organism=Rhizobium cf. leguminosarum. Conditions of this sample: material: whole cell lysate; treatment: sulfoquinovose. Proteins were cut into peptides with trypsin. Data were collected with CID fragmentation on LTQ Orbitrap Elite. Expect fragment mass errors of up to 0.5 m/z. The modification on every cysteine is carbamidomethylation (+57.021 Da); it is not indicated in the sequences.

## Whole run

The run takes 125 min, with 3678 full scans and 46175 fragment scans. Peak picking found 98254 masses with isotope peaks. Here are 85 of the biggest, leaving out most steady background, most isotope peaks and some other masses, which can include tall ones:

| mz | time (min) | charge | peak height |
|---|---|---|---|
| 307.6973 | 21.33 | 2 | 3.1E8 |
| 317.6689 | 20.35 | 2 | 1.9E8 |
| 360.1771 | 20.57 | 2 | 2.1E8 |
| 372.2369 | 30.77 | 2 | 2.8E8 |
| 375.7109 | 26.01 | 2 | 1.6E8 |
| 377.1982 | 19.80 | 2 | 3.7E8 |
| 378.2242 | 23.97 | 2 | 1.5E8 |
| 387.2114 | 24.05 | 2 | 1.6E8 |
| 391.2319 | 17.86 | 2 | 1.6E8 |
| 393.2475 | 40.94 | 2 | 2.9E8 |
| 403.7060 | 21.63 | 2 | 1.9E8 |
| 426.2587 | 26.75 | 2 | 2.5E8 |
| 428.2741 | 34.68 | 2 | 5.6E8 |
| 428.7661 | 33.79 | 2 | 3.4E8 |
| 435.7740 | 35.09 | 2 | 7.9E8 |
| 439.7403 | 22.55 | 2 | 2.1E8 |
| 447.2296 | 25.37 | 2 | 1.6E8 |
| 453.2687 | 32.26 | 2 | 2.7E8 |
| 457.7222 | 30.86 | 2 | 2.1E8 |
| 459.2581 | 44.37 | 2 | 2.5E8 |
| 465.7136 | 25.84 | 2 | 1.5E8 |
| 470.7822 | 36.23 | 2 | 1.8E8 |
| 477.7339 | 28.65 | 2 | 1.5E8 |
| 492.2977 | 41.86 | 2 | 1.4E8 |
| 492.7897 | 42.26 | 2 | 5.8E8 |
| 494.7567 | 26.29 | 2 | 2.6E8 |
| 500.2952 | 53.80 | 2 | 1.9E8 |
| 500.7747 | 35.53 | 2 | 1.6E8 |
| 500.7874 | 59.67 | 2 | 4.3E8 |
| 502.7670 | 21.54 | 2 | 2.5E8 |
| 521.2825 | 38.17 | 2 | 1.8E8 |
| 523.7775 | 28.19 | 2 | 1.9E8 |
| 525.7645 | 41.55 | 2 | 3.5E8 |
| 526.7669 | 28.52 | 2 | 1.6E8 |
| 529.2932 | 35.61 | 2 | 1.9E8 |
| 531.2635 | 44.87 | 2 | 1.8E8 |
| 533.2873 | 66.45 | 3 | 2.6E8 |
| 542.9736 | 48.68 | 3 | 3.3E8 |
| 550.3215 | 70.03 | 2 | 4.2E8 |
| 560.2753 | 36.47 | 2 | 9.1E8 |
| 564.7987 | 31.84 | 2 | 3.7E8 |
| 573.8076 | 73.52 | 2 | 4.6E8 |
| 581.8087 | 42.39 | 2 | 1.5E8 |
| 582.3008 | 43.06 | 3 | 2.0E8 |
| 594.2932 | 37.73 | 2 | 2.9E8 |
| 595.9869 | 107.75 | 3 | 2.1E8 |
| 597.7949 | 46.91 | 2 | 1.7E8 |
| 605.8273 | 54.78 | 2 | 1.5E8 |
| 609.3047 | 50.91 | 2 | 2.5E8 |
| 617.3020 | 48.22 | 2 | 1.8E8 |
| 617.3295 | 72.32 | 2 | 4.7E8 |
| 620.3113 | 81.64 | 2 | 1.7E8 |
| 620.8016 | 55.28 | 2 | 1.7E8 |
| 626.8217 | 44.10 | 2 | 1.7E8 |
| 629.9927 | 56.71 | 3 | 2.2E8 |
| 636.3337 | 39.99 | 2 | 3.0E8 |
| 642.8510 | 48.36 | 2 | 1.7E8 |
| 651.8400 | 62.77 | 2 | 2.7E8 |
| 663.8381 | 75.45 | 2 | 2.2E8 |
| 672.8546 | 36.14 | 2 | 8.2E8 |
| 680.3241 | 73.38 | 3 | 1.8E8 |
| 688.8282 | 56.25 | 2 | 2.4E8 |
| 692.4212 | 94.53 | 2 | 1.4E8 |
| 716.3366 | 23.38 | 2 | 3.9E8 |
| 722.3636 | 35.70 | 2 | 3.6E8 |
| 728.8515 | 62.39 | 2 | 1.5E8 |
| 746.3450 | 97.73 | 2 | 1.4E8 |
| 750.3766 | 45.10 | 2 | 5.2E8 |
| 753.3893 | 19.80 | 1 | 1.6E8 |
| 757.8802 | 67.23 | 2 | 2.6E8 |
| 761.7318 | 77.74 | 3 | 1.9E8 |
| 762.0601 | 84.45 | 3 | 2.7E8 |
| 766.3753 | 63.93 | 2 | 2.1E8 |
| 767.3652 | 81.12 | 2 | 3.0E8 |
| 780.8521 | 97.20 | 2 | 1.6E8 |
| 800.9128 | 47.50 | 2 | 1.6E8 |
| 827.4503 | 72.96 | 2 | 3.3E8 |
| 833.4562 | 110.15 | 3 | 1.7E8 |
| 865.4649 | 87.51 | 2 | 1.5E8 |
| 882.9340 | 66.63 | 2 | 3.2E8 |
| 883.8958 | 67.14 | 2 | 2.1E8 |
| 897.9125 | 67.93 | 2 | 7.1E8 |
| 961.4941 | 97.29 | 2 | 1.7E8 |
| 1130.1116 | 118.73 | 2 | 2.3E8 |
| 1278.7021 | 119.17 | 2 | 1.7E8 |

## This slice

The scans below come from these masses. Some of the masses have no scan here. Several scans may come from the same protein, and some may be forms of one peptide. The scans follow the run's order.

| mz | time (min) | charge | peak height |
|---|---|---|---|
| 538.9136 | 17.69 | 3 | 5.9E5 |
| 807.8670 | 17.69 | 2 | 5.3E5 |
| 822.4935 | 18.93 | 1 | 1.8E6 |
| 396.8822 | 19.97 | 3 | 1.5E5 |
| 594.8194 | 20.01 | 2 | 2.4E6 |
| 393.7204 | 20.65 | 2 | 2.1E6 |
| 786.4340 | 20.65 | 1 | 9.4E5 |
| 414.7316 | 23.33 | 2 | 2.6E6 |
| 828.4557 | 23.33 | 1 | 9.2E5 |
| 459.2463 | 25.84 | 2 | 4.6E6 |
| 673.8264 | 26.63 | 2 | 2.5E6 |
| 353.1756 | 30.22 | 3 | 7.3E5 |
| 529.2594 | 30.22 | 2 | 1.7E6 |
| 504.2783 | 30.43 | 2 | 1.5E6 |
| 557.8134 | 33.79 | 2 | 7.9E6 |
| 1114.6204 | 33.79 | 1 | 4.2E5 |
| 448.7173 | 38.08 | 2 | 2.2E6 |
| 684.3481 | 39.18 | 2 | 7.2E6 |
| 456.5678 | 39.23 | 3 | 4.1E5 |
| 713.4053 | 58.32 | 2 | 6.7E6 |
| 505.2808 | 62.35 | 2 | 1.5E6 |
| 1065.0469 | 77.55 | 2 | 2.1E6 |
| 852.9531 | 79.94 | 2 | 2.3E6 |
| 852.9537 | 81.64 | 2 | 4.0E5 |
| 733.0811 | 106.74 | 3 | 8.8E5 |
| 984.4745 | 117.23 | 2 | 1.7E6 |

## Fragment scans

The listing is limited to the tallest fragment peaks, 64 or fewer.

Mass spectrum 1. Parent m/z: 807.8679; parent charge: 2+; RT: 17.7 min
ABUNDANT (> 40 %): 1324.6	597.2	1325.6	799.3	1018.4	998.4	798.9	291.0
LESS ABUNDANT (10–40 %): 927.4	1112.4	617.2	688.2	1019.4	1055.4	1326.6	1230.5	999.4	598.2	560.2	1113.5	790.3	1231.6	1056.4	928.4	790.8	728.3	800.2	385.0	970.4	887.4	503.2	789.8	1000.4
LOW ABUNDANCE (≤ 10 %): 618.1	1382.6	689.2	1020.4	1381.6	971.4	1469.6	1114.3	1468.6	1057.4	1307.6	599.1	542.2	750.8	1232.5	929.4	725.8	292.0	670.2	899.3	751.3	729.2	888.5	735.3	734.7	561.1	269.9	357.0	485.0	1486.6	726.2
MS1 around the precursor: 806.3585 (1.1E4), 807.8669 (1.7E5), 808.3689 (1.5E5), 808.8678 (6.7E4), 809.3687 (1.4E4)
Explained peaks: y3 +GSK (291.0); y5 +PD (503.2); y6 +G (560.2); y7 +G (617.2); y8 +A (688.2); y10 +AQ (887.4); y11 +M (1018.4); y13 +PD (1230.5); y16^2+ +GGR (750.8); b5 (385.0); b7 +PD (597.2); b8 +M (728.3); b10 +AQ (927.4); b11 +A (998.4); b12 +G (1055.4); b13 +G (1112.4); b15 +PD (1324.6); b16 +G (1381.6); b17 +S (1468.6); b17^2+ (734.7); y6-18 (542.2); y8-18 (670.2); b15-17 (1307.6); a5 (357.0); a10 (899.3); a11 (970.4); p-18^2+ (798.9); y6 isotope (561.1); b7 isotope (598.2); y7 isotope (618.1); y8 isotope (689.2); b8 isotope (729.2); y10 isotope (888.5); b10 isotope (928.4); b11 isotope (999.4); y11 isotope (1019.4); b12 isotope (1056.4); b13 isotope (1113.5); y13 isotope (1231.6); b15 isotope (1325.6); b17 isotope (1469.6)
ID: GGGGRPDMAQAGGPDGSK (prob. 99%)
Protein: Alanine--tRNA ligase (alaS, A0A179BU67, Rhizobium leguminosarum)

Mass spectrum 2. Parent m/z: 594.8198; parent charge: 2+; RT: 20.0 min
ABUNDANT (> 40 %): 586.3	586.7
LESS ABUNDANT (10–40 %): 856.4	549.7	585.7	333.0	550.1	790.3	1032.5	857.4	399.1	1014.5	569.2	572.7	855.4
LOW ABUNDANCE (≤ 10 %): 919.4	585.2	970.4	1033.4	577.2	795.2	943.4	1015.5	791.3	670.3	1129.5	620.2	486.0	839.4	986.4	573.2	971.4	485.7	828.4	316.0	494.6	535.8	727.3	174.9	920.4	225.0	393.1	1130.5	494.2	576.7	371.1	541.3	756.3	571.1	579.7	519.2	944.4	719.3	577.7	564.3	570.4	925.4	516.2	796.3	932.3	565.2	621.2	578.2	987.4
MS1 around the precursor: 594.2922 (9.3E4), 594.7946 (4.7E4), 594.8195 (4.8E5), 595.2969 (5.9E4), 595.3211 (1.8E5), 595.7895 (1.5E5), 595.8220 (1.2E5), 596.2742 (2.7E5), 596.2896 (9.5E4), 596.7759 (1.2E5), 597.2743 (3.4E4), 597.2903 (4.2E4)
Explained peaks: y3 +SAR (333.0); y5 +GE (519.2); y6 +T (620.2); y7 +V (719.3); y8 +A (790.3); y9 +E (919.4); y10 +I (1032.5); b3 +RIE (399.1); b5 +AV (569.2); b6 +T (670.3); b7 +G (727.3); b8 +E (856.4); b9 +S (943.4); b10 +A (1014.5); y3-17 (316.0); b8-17 (839.4); b9-18 (925.4); a3 (371.1); a5 (541.3); a8 (828.4); p-18^2+ (585.7); p-17^2+ (586.7); y6 isotope (621.2); y8 isotope (791.3); b8 isotope (857.4); y9 isotope (920.4); b9 isotope (944.4); y10 isotope (1033.4)
ID: RIEAVTGESAR (prob. 99%)
Protein: Alanine--tRNA ligase (alaS, A0A179BU67, Rhizobium leguminosarum)

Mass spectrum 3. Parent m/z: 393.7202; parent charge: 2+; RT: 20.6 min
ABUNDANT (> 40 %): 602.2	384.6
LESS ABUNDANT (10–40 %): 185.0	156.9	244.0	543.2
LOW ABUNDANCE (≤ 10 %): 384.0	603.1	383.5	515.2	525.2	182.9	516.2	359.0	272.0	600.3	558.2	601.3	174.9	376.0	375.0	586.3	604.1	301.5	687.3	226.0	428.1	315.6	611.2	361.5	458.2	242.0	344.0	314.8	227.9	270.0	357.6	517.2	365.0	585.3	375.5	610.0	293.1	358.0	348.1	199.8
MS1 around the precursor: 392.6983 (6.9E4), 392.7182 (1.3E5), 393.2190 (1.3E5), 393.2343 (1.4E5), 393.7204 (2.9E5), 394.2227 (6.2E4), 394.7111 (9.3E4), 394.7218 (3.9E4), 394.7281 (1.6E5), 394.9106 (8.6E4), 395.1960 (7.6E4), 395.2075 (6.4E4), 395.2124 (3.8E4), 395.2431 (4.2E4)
Explained peaks: y3 +DPK (359.0); y6 +SGV (602.2); b2 +AI (185.0); b3 +S (272.0); b6 +GVD (543.2); b6-18 (525.2); a2 (156.9); y2 or a3 (244.0); p-18^2+ (384.6); y6 isotope (603.1)
ID: AISGVDPK (prob. 99%)
Protein: Alanine--tRNA ligase (alaS, A0A179BU67, Rhizobium leguminosarum)

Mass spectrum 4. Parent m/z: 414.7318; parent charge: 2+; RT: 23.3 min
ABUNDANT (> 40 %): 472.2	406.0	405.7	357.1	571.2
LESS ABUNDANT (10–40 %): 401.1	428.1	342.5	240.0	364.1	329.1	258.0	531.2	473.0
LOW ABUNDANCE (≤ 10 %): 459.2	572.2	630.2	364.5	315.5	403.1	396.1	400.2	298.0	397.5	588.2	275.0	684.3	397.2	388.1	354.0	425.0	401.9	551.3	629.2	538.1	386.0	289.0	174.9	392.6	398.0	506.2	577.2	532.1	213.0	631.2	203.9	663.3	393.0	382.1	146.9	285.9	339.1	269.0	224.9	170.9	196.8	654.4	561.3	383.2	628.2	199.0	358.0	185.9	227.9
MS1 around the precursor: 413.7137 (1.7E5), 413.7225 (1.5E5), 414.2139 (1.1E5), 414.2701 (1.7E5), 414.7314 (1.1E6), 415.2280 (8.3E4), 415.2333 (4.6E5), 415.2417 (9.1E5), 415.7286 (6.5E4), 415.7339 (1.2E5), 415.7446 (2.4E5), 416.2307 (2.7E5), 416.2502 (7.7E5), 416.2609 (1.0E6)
Explained peaks: y3 +PER (401.1); y4 +A (472.2); y5 +V (571.2); y6 +L (684.3); y6^2+ (342.5); b3 +GSL (258.0); b4 +V (357.1); b5 +A (428.1); b3-18 (240.0); b4-18 (339.1); a4 (329.1); p-18^2+ (406.0); b4 isotope (358.0); y3 isotope (401.9); y4 isotope (473.0); y5 isotope (572.2)
ID: GSLVAPER (prob. 90%)
Protein: Alanine--tRNA ligase (alaS, A0A179BU67, Rhizobium leguminosarum)

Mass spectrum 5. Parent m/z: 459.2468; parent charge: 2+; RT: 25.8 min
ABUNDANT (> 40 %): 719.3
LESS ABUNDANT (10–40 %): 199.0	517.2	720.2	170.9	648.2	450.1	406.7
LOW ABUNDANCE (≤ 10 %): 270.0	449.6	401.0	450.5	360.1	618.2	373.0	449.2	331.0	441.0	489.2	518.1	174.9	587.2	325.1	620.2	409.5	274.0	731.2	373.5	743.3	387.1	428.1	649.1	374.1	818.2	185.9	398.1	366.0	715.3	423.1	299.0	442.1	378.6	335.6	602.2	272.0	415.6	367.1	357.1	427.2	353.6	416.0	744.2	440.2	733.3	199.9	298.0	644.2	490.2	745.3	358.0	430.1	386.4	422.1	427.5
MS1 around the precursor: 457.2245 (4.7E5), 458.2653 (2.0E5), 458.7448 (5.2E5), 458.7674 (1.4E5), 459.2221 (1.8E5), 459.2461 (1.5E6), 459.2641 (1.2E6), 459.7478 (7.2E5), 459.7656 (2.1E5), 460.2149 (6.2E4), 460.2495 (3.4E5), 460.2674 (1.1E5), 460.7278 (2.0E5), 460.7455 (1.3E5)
Explained peaks: y1 +R (174.9); y2 +V (274.0); y3 +G (331.0); y5 +GE (517.2); y6 +M (648.2); y7 +A (719.3); y7^2+ (360.1); y8 +V (818.2); y8^2+ (409.5); b2 +VV (199.0); b3 +A (270.0); b4 +M (401.0); b6 +GE (587.2); b8 +GV (743.3); a2 (170.9); a4 (373.0); p-18^2+ (450.1); y5 isotope (518.1); y6 isotope (649.1); y7 isotope (720.2); b8 isotope (744.2)
ID: VVAMGEGVR (prob. 99%)
Protein: Alanine--tRNA ligase (alaS, A0A179BU67, Rhizobium leguminosarum)

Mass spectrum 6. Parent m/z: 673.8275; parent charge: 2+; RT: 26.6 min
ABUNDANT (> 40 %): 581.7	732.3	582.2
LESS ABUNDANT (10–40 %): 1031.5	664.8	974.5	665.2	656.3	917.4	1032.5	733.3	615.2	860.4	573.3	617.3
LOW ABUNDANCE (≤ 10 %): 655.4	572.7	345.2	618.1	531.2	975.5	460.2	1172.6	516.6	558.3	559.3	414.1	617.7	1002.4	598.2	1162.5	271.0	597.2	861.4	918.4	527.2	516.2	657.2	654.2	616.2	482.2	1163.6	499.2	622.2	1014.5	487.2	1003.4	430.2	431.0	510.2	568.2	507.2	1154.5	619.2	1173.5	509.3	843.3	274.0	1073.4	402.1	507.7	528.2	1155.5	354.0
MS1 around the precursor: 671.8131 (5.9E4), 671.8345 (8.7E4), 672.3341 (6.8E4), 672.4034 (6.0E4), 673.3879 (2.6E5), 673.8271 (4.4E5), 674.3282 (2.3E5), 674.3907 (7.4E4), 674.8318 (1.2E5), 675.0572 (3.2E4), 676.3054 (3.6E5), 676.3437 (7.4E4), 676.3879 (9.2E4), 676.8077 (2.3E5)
Explained peaks: y2 +VR (274.0); y3 +A (345.2); y4 +D (460.2); y5 +A (531.2); y8 +GGS (732.3); y9 +Q (860.4); y10 +G (917.4); y11 +G (974.5); y12 +G (1031.5); y12^2+ (516.2); y13 +M (1162.5); y13^2+ (581.7); y14^2+ +A (617.3); b5 (430.2); b6 +G (487.2); b7 +Q (615.2); b12 (1002.4); b13 +A (1073.4); b14 +V (1172.6); y9-17 (843.3); y12-17 (1014.5); y13-18^2+ (572.7); b7-18 (597.2); b7-17 (598.2); b8-18 (654.2); b14-18 (1154.5); a5 (402.1); p-18^2+ (664.8); b7 isotope (616.2); y8 isotope (733.3); y9 isotope (861.4); y10 isotope (918.4); y11 isotope (975.5); b12 isotope (1003.4); y12 isotope (1032.5); y13 isotope (1163.6); b14 isotope (1173.5)
ID: LAMGGGQGGSADAVR (prob. 99%)
Protein: Alanine--tRNA ligase (alaS, A0A179BU67, Rhizobium leguminosarum)

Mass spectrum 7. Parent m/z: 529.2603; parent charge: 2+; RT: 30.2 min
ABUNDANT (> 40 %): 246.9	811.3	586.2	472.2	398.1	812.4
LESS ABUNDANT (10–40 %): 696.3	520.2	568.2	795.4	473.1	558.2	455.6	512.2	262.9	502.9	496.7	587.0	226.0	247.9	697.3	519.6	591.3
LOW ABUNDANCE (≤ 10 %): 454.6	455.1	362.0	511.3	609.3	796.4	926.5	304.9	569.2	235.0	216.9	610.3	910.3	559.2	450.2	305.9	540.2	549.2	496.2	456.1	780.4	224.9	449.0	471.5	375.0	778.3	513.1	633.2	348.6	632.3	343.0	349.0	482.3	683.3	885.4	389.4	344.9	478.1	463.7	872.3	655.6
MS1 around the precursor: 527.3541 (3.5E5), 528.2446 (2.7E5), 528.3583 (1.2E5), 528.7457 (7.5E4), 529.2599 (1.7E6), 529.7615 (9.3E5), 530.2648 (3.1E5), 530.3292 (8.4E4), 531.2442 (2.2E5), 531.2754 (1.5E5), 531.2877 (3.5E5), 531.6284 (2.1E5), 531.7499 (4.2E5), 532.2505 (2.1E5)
Explained peaks: y2 +PM (246.9); y3 +K (375.0); y4 +P (472.2); y5 +H (609.3); y6 +S (696.3); y6^2+ (348.6); y7 +V (795.4); y7^2+ (398.1); y8 +D (910.3); y8^2+ (455.6); b3 +FDV (362.0); b4 +S (449.0); b5 +H (586.2); b6 +P (683.3); b7 +K (811.3); b8^2+ +P (454.6); y5-18 (591.3); y7-17 (778.3); b5-18 (568.2); a2 (235.0); a5 (558.2); p-18^2+ (520.2); y4 isotope (473.1); b5-18 isotope (569.2); b5 isotope (587.0); y6 isotope (697.3); y7 isotope (796.4); b7 isotope (812.4)
ID: FDVSHPKPM (prob. 99%)
Protein: Alanine--tRNA ligase (alaS, A0A179BU67, Rhizobium leguminosarum)

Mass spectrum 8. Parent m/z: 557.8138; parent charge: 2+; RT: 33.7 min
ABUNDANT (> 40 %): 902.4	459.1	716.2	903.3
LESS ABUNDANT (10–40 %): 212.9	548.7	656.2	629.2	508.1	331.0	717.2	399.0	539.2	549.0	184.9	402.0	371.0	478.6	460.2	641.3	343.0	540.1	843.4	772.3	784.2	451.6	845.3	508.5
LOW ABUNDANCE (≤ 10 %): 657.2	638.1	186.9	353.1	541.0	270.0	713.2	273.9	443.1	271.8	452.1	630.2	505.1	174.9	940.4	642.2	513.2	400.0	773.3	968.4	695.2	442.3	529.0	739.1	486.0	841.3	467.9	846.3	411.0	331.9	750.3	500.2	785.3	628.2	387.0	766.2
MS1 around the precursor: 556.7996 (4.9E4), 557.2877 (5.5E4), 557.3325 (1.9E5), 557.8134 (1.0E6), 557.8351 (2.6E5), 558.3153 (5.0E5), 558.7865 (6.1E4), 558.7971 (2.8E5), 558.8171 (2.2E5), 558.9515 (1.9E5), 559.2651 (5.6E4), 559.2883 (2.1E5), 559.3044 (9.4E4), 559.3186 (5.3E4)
Explained peaks: y1 +R (174.9); y2 +V (273.9); y3 +G (331.0); y4 +A (402.0); y5 +G (459.1); y7 +AV (629.2); y8 +S (716.2); y9 +E (845.3); y10 +G (902.4); y10^2+ (451.6); y11^2+ +L (508.1); b2 +VL (212.9); b3 +G (270.0); b4 +E (399.0); b5 +S (486.0); b7 +AV (656.2); b8 +G (713.2); b9 +A (784.2); b10 +G (841.3); b11 +V (940.4); b6-18 (539.2); b7-18 (638.1); b8-18 (695.2); b9-18 (766.2); a2 (184.9); a4 (371.0); a7 (628.2); p-18^2+ (548.7); b4 isotope (400.0); y5 isotope (460.2); y7 isotope (630.2); b7 isotope (657.2); y8 isotope (717.2); b9 isotope (785.3); y9 isotope (846.3); y10 isotope (903.3)
ID: VLGESAVGAGVR (prob. 99%)
Protein: Alanine--tRNA ligase (alaS, A0A179BU67, Rhizobium leguminosarum)

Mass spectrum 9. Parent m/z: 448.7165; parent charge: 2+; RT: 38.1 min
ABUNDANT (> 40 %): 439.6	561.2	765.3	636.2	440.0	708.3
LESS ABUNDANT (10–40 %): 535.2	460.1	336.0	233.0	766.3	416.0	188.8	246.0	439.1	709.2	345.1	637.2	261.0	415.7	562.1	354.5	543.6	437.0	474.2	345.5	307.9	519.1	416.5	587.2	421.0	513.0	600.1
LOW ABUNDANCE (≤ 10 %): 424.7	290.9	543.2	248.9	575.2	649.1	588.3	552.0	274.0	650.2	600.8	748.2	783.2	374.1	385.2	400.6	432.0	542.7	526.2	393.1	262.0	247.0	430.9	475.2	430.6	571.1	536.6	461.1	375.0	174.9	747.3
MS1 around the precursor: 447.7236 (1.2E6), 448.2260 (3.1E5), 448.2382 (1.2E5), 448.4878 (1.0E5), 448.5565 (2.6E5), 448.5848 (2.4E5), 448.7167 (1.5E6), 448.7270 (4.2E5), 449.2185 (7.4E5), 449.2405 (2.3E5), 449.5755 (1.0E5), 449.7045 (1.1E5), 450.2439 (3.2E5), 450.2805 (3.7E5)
Explained peaks: y1 +R (174.9); y2 +V (274.0); y3 +A (345.1); y4 +D (460.1); y5 +T (561.2); y6 +F (708.3); y6^2+ (354.5); y7 +G (765.3); b2 +MG (188.8); b3 +F (336.0); b4 +T (437.0); b5 +D (552.0); y5-18 (543.2); y7-18 (747.3); y7-17 (748.2); a3 (307.9); p-18^2+ (439.6); y4 isotope (461.1); y5 isotope (562.1); y6 isotope (709.2); y7 isotope (766.3)
ID: MGFTDAVR (prob. 99%)
Protein: DUF805 domain-containing protein (HLI17_00450, A0A7Y2QZU9, Rhizobium laguerreae)

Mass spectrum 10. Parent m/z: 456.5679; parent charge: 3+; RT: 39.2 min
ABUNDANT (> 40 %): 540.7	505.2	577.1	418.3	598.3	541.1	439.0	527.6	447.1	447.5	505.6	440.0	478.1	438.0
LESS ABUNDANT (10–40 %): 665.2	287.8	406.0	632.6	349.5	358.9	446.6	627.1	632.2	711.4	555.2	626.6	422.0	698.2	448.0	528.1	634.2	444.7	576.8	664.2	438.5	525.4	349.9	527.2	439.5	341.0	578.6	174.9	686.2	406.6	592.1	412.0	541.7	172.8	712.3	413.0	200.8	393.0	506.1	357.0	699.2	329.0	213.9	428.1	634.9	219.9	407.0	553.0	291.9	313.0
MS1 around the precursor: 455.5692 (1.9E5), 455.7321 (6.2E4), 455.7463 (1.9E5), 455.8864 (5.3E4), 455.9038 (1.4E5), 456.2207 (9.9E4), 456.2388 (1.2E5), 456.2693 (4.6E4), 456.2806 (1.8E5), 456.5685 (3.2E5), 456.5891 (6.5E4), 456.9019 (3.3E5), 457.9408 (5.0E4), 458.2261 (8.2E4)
Explained peaks: y6 (698.2); y6^2+ (349.5); y7^2+ +L (406.0); y9^2+ +VV (505.2); y10^2+ +A (540.7); y11^2+ +D (598.3); y12^2+ +G (627.1); y6 isotope (699.2)
ID: DGDAVVLTVDHAR (prob. 95%)
Protein: Alanine--tRNA ligase (alaS, A0A179BU67, Rhizobium leguminosarum)

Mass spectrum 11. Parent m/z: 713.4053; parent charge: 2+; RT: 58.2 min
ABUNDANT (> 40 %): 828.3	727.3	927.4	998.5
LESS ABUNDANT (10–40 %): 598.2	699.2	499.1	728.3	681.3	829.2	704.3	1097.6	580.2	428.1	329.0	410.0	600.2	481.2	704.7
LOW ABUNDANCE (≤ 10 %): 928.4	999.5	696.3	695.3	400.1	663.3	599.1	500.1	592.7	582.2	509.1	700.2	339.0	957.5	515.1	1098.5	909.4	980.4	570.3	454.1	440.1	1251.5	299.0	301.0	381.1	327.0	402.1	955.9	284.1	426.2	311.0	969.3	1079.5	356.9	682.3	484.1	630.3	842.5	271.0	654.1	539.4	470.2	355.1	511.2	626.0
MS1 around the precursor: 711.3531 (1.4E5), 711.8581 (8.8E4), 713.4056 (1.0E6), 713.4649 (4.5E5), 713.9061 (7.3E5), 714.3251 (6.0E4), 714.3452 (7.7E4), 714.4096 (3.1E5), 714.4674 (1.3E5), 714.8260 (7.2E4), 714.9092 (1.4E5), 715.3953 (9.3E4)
Explained peaks: y3 +VQR (402.1); y4 +L (515.1); y5 +D (630.3); y6 +P (727.3); y7 +T (828.3); y8 +V (927.4); y9 +A (998.5); y10 +V (1097.6); b4 (329.0); b5 +V (428.1); b6 +A (499.1); b7 +V (598.2); b8 +T (699.2); b13 (1251.5); y8-18 (909.4); y9-18 (980.4); y10-18 (1079.5); b4-18 (311.0); b5-18 (410.0); b6-18 (481.2); b7-18 (580.2); b8-18 (681.3); a4 (301.0); a5 (400.1); a7 (570.3); p-18^2+ (704.3); b6 isotope (500.1); b7 isotope (599.1); b8-18 isotope (682.3); b8 isotope (700.2); y6 isotope (728.3); y7 isotope (829.2); y8 isotope (928.4); y9 isotope (999.5); y10 isotope (1098.5)
ID: ASAVVAVTPDLVQR (prob. 99%)
Protein: Alanine--tRNA ligase (alaS, A0A179BU67, Rhizobium leguminosarum)

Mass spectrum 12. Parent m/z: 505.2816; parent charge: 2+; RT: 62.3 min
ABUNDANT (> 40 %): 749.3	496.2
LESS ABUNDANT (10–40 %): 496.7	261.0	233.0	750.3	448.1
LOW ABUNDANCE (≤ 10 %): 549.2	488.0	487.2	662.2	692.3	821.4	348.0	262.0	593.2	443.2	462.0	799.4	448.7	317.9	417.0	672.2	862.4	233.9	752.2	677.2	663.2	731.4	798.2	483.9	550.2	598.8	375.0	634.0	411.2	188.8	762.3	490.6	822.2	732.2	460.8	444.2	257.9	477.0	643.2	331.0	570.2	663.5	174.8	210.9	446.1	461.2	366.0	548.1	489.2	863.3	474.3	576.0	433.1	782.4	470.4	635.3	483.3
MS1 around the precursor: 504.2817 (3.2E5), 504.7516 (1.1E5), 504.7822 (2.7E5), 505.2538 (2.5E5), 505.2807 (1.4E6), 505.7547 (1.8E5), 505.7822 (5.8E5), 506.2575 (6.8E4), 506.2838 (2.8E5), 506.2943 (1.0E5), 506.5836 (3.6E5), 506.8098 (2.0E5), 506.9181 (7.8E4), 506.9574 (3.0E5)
Explained peaks: y4 (462.0); y5 +S (549.2); y6 +L (662.2); y7 +S (749.3); y7^2+ (375.0); y8 +L (862.4); b2 +FL (261.0); b3 +S (348.0); b6 +LSD (663.2); b4-18 (443.2); a2 (233.0); p-18^2+ (496.2); y5 isotope (550.2); y7 isotope (750.3)
ID: FLSLSDVTK (prob. 99%)
Protein: Pantothenate kinase (coaA, B5ZV89, Rhizobium leguminosarum)

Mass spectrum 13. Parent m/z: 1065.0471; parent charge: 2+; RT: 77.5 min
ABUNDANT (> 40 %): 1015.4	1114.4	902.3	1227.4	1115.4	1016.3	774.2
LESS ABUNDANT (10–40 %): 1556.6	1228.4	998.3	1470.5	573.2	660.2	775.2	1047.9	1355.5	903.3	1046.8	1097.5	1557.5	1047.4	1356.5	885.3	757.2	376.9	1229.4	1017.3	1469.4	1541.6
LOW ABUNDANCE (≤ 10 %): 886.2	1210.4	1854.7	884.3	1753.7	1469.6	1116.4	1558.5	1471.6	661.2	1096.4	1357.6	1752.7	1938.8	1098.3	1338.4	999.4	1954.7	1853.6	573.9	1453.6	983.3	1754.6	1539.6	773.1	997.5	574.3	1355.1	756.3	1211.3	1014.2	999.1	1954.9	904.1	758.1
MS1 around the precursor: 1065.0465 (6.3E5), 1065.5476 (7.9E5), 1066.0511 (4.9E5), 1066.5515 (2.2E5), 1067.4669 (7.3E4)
Explained peaks: y3 +TTR (376.9); y5 +PV (573.2); y6 +S (660.2); y7 +N (774.2); y8 +Q (902.3); y9 +L (1015.4); y10 +V (1114.4); y12 +EI (1356.5); y13 +N (1470.5); y14 +A (1541.6); b7 (773.1); b12 (1355.5); b13 +N (1469.6); b14 +S (1556.6); b16 +PV (1752.7); b18 +TT (1954.7); y7-17 (757.2); y10-17 (1097.5); y13-17 (1453.6); b10-18 (1096.4); b11-17 (1210.4); b12-17 (1338.4); b14-17 (1539.6); y8-18 or b8-18 (884.3); y8-17 or b8-17 (885.3); y9-17 or b9-17 (998.3); y11 or b11 (1227.4); y6 isotope (661.2); y7-17 isotope (758.1); y7 isotope (775.2); y8 isotope (903.3); y9 isotope (1016.3); y10-17 isotope (1098.3); y10 isotope (1115.4); b11-17 isotope (1211.3); y12 isotope (1357.6); y13 isotope (1471.6); b14 isotope (1557.5); b16 isotope (1753.7)
ID: IVEDMANEIVLQNSPVTTR (prob. 99%)
Protein: Alanine--tRNA ligase (alaS, A0A179BU67, Rhizobium leguminosarum)

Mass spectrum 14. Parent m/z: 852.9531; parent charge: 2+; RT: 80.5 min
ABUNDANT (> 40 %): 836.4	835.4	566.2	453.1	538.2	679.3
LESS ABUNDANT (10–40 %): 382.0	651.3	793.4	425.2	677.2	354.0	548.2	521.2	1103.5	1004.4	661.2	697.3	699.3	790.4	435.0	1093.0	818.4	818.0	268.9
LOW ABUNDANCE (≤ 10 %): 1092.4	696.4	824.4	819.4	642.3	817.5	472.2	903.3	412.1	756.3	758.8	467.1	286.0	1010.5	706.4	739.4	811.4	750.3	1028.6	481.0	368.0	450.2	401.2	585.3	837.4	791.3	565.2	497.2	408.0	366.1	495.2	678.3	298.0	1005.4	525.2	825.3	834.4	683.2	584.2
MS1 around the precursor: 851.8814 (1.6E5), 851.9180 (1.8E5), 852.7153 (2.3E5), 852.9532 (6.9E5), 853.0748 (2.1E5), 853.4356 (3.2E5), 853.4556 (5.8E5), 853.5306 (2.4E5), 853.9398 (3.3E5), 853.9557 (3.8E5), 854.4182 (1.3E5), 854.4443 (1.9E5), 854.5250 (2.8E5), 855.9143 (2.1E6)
Explained peaks: y5 (521.2); y7 +GV (677.2); y8 +I (790.4); y9 +L (903.3); y10 +T (1004.4); y11 +V (1103.5); y16^2+ (758.8); b11 (1028.6); y17-18^2+ (793.4); b7-18 (584.2); b11-18 (1010.5); y7 isotope (678.3); y8 isotope (791.3); y10 isotope (1005.4)
ID: TSIGSGVVTLIGVSDDGK (prob. 90%)
Protein: Alanine--tRNA ligase (alaS, A0A179BU67, Rhizobium leguminosarum)

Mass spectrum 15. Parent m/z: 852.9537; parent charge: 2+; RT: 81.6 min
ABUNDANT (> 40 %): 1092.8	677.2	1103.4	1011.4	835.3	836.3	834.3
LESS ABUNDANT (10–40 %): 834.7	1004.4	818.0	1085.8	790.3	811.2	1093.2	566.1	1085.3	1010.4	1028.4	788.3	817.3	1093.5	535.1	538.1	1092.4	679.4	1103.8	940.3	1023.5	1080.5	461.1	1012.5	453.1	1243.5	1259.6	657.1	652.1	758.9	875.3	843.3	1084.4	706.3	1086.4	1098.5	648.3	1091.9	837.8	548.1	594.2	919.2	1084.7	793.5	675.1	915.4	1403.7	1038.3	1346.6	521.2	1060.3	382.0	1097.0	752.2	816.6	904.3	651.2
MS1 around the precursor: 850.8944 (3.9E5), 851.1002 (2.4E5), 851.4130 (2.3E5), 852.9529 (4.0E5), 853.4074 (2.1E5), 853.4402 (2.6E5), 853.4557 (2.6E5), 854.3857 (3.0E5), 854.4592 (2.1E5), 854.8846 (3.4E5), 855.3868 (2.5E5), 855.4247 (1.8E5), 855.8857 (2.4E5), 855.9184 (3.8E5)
The same precursor as scan 14. Shared peaks include scan 14's b11, y5, y7, y8, y10, y11 and y16^2+.
Explained peaks: y5 (521.2); y7 +GV (677.2); y8 +I (790.3); y10 +TL (1004.4); y11 +V (1103.4); y13 +GV (1259.6); y14 +S (1346.6); y15 +G (1403.7); y16^2+ +I (758.9); b10 (915.4); b11 +I (1028.4); b12 +G (1085.3); b11-18 (1010.4)
ID: TSIGSGVVTLIGVSDDGK (prob. 99%)
Protein: Alanine--tRNA ligase (alaS, A0A179BU67, Rhizobium leguminosarum)

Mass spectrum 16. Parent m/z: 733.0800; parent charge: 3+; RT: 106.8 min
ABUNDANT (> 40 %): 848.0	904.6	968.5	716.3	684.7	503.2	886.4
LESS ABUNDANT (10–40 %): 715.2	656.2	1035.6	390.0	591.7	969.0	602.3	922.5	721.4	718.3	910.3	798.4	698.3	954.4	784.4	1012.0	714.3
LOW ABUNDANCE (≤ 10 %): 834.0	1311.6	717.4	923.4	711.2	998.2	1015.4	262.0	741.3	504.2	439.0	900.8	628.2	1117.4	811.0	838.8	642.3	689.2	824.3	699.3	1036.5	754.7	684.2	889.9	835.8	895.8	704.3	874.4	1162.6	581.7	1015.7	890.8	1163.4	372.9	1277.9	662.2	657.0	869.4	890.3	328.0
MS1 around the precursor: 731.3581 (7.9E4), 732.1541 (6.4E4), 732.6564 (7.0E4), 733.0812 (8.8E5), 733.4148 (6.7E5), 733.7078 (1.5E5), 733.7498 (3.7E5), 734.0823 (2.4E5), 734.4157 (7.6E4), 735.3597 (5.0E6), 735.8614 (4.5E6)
Explained peaks: y2 +SR (262.0); y3 +Q (390.0); y4 +L (503.2); y5 +V (602.3); y6 +N (716.3); y8 +GI (886.4); y9 +E (1015.4); y10 +F (1162.6); y10^2+ (581.7); b3 +IVD (328.0); b8 (922.5); b9 +I (1035.6); b10^2+ +F (591.7); b11 +E (1311.6); b11^2+ (656.2); b12^2+ +G (684.7); b13^2+ +I (741.3); b14^2+ +N (798.4); b15^2+ +V (848.0); b16^2+ +L (904.6); b17^2+ +Q (968.5); b18^2+ +S (1012.0); y6-18 (698.3); y8-17 (869.4); y4 isotope (504.2); y6 isotope (717.4); b8 isotope (923.4); b9 isotope (1036.5)
ID: IVDRPDILIFEGINVLQSR (prob. 50%); or LVDRPDILIFEGINVLQSR (prob. 50%)
The sequence fits with Ile and with Leu.
Protein: Pantothenate kinase (coaA, B5ZV89, Rhizobium leguminosarum)

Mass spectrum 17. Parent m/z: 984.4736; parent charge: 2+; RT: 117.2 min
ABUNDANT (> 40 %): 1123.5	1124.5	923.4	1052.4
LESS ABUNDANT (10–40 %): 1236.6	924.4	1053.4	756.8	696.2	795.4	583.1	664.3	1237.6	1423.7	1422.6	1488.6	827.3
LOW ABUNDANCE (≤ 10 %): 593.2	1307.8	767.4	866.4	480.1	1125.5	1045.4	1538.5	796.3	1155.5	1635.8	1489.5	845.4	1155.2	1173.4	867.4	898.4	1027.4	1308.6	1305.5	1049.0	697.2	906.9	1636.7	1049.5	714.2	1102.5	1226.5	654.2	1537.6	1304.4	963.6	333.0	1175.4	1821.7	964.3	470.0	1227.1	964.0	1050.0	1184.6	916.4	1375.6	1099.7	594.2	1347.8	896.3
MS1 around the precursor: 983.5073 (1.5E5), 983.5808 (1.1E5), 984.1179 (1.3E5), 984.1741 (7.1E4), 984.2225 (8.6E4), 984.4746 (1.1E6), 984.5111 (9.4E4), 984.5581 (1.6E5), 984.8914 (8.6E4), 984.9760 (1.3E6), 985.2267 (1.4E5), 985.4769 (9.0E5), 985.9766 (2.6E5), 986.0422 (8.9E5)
Explained peaks: y3 +GEK (333.0); y4 +F (480.1); y5 +L (593.2); y6 +A (664.3); y7 +M (795.4); y8 +A (866.4); y9 +G (923.4); y10 +E (1052.4); y11 +A (1123.5); y12 +I (1236.6); y13 +A (1307.8); y13^2+ (654.2); y14 +D (1422.6); y15 +D (1537.6); b8 (845.4); b9 +A (916.4); b10 +E (1045.4); b11 +G (1102.5); b12 +A (1173.4); b13 +M (1304.4); b14 +A (1375.6); b15 +L (1488.6); b16 +F (1635.8); b18 +GE (1821.7); b7-18 (714.2); b8-18 (827.3); b9-18 (898.4); b10-18 (1027.4); b12-18 (1155.5); y5 isotope (594.2); y7 isotope (796.3); y9 isotope (924.4); y10 isotope (1053.4); y11 isotope (1124.5); y12 isotope (1237.6); y13 isotope (1308.6); b15 isotope (1489.5)
ID: LMSVDDAIAEGAMALFGEK (prob. 99%)
Protein: Alanine--tRNA ligase (alaS, A0A179BU67, Rhizobium leguminosarum)

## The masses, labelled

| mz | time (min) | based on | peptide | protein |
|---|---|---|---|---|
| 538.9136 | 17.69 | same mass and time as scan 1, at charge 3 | GGGGRPDMAQAGGPDGSK | alaS |
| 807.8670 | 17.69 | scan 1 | GGGGRPDMAQAGGPDGSK | alaS |
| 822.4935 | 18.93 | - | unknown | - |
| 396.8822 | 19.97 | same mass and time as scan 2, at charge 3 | RIEAVTGESAR | alaS |
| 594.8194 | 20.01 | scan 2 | RIEAVTGESAR | alaS |
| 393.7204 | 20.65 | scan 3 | AISGVDPK | alaS |
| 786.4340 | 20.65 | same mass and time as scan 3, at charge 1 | AISGVDPK | alaS |
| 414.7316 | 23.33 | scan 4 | GSLVAPER | alaS |
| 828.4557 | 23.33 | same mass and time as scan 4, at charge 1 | GSLVAPER | alaS |
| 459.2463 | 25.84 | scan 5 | VVAMGEGVR | alaS |
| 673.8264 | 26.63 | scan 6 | LAMGGGQGGSADAVR | alaS |
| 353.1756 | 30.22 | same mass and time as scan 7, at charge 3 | FDVSHPKPM | alaS |
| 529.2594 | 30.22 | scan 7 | FDVSHPKPM | alaS |
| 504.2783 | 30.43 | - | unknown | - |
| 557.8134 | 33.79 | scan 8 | VLGESAVGAGVR | alaS |
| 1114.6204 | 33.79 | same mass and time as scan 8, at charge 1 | VLGESAVGAGVR | alaS |
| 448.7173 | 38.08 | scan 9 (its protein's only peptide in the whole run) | MGFTDAVR | DUF805 domain-containing protein (A0A7Y2QZU9) (rests on one peptide) |
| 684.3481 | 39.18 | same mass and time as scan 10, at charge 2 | DGDAVVLTVDHAR | alaS |
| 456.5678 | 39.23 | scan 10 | DGDAVVLTVDHAR | alaS |
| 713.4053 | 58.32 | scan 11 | ASAVVAVTPDLVQR | alaS |
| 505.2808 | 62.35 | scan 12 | FLSLSDVTK | coaA |
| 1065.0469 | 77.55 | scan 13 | IVEDMANEIVLQNSPVTTR | alaS |
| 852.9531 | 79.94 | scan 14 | TSIGSGVVTLIGVSDDGK | alaS |
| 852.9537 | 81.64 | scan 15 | TSIGSGVVTLIGVSDDGK | alaS |
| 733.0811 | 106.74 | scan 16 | IVDRPDILIFEGINVLQSR (I or L uncertain) | coaA |
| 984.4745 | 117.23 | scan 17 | LMSVDDAIAEGAMALFGEK | alaS |

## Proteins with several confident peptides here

- Scans 1, 2, 3, 4, 5, 6, 7, 8, 10, 11, 13, 14, 15 and 17: 13 peptides of Alanine--tRNA ligase (alaS, A0A179BU67, Rhizobium leguminosarum). These scans cover residues 542-554, 584-591, 594-602, 609-646, 653-661, 690-712, 761-775, 786-793, 804-835 and 853-870 of its 884 residues.
- Scans 12 and 16: 2 peptides of Pantothenate kinase (coaA, B5ZV89, Rhizobium leguminosarum). These scans cover residues 92-100 and 203-221 of its 331 residues.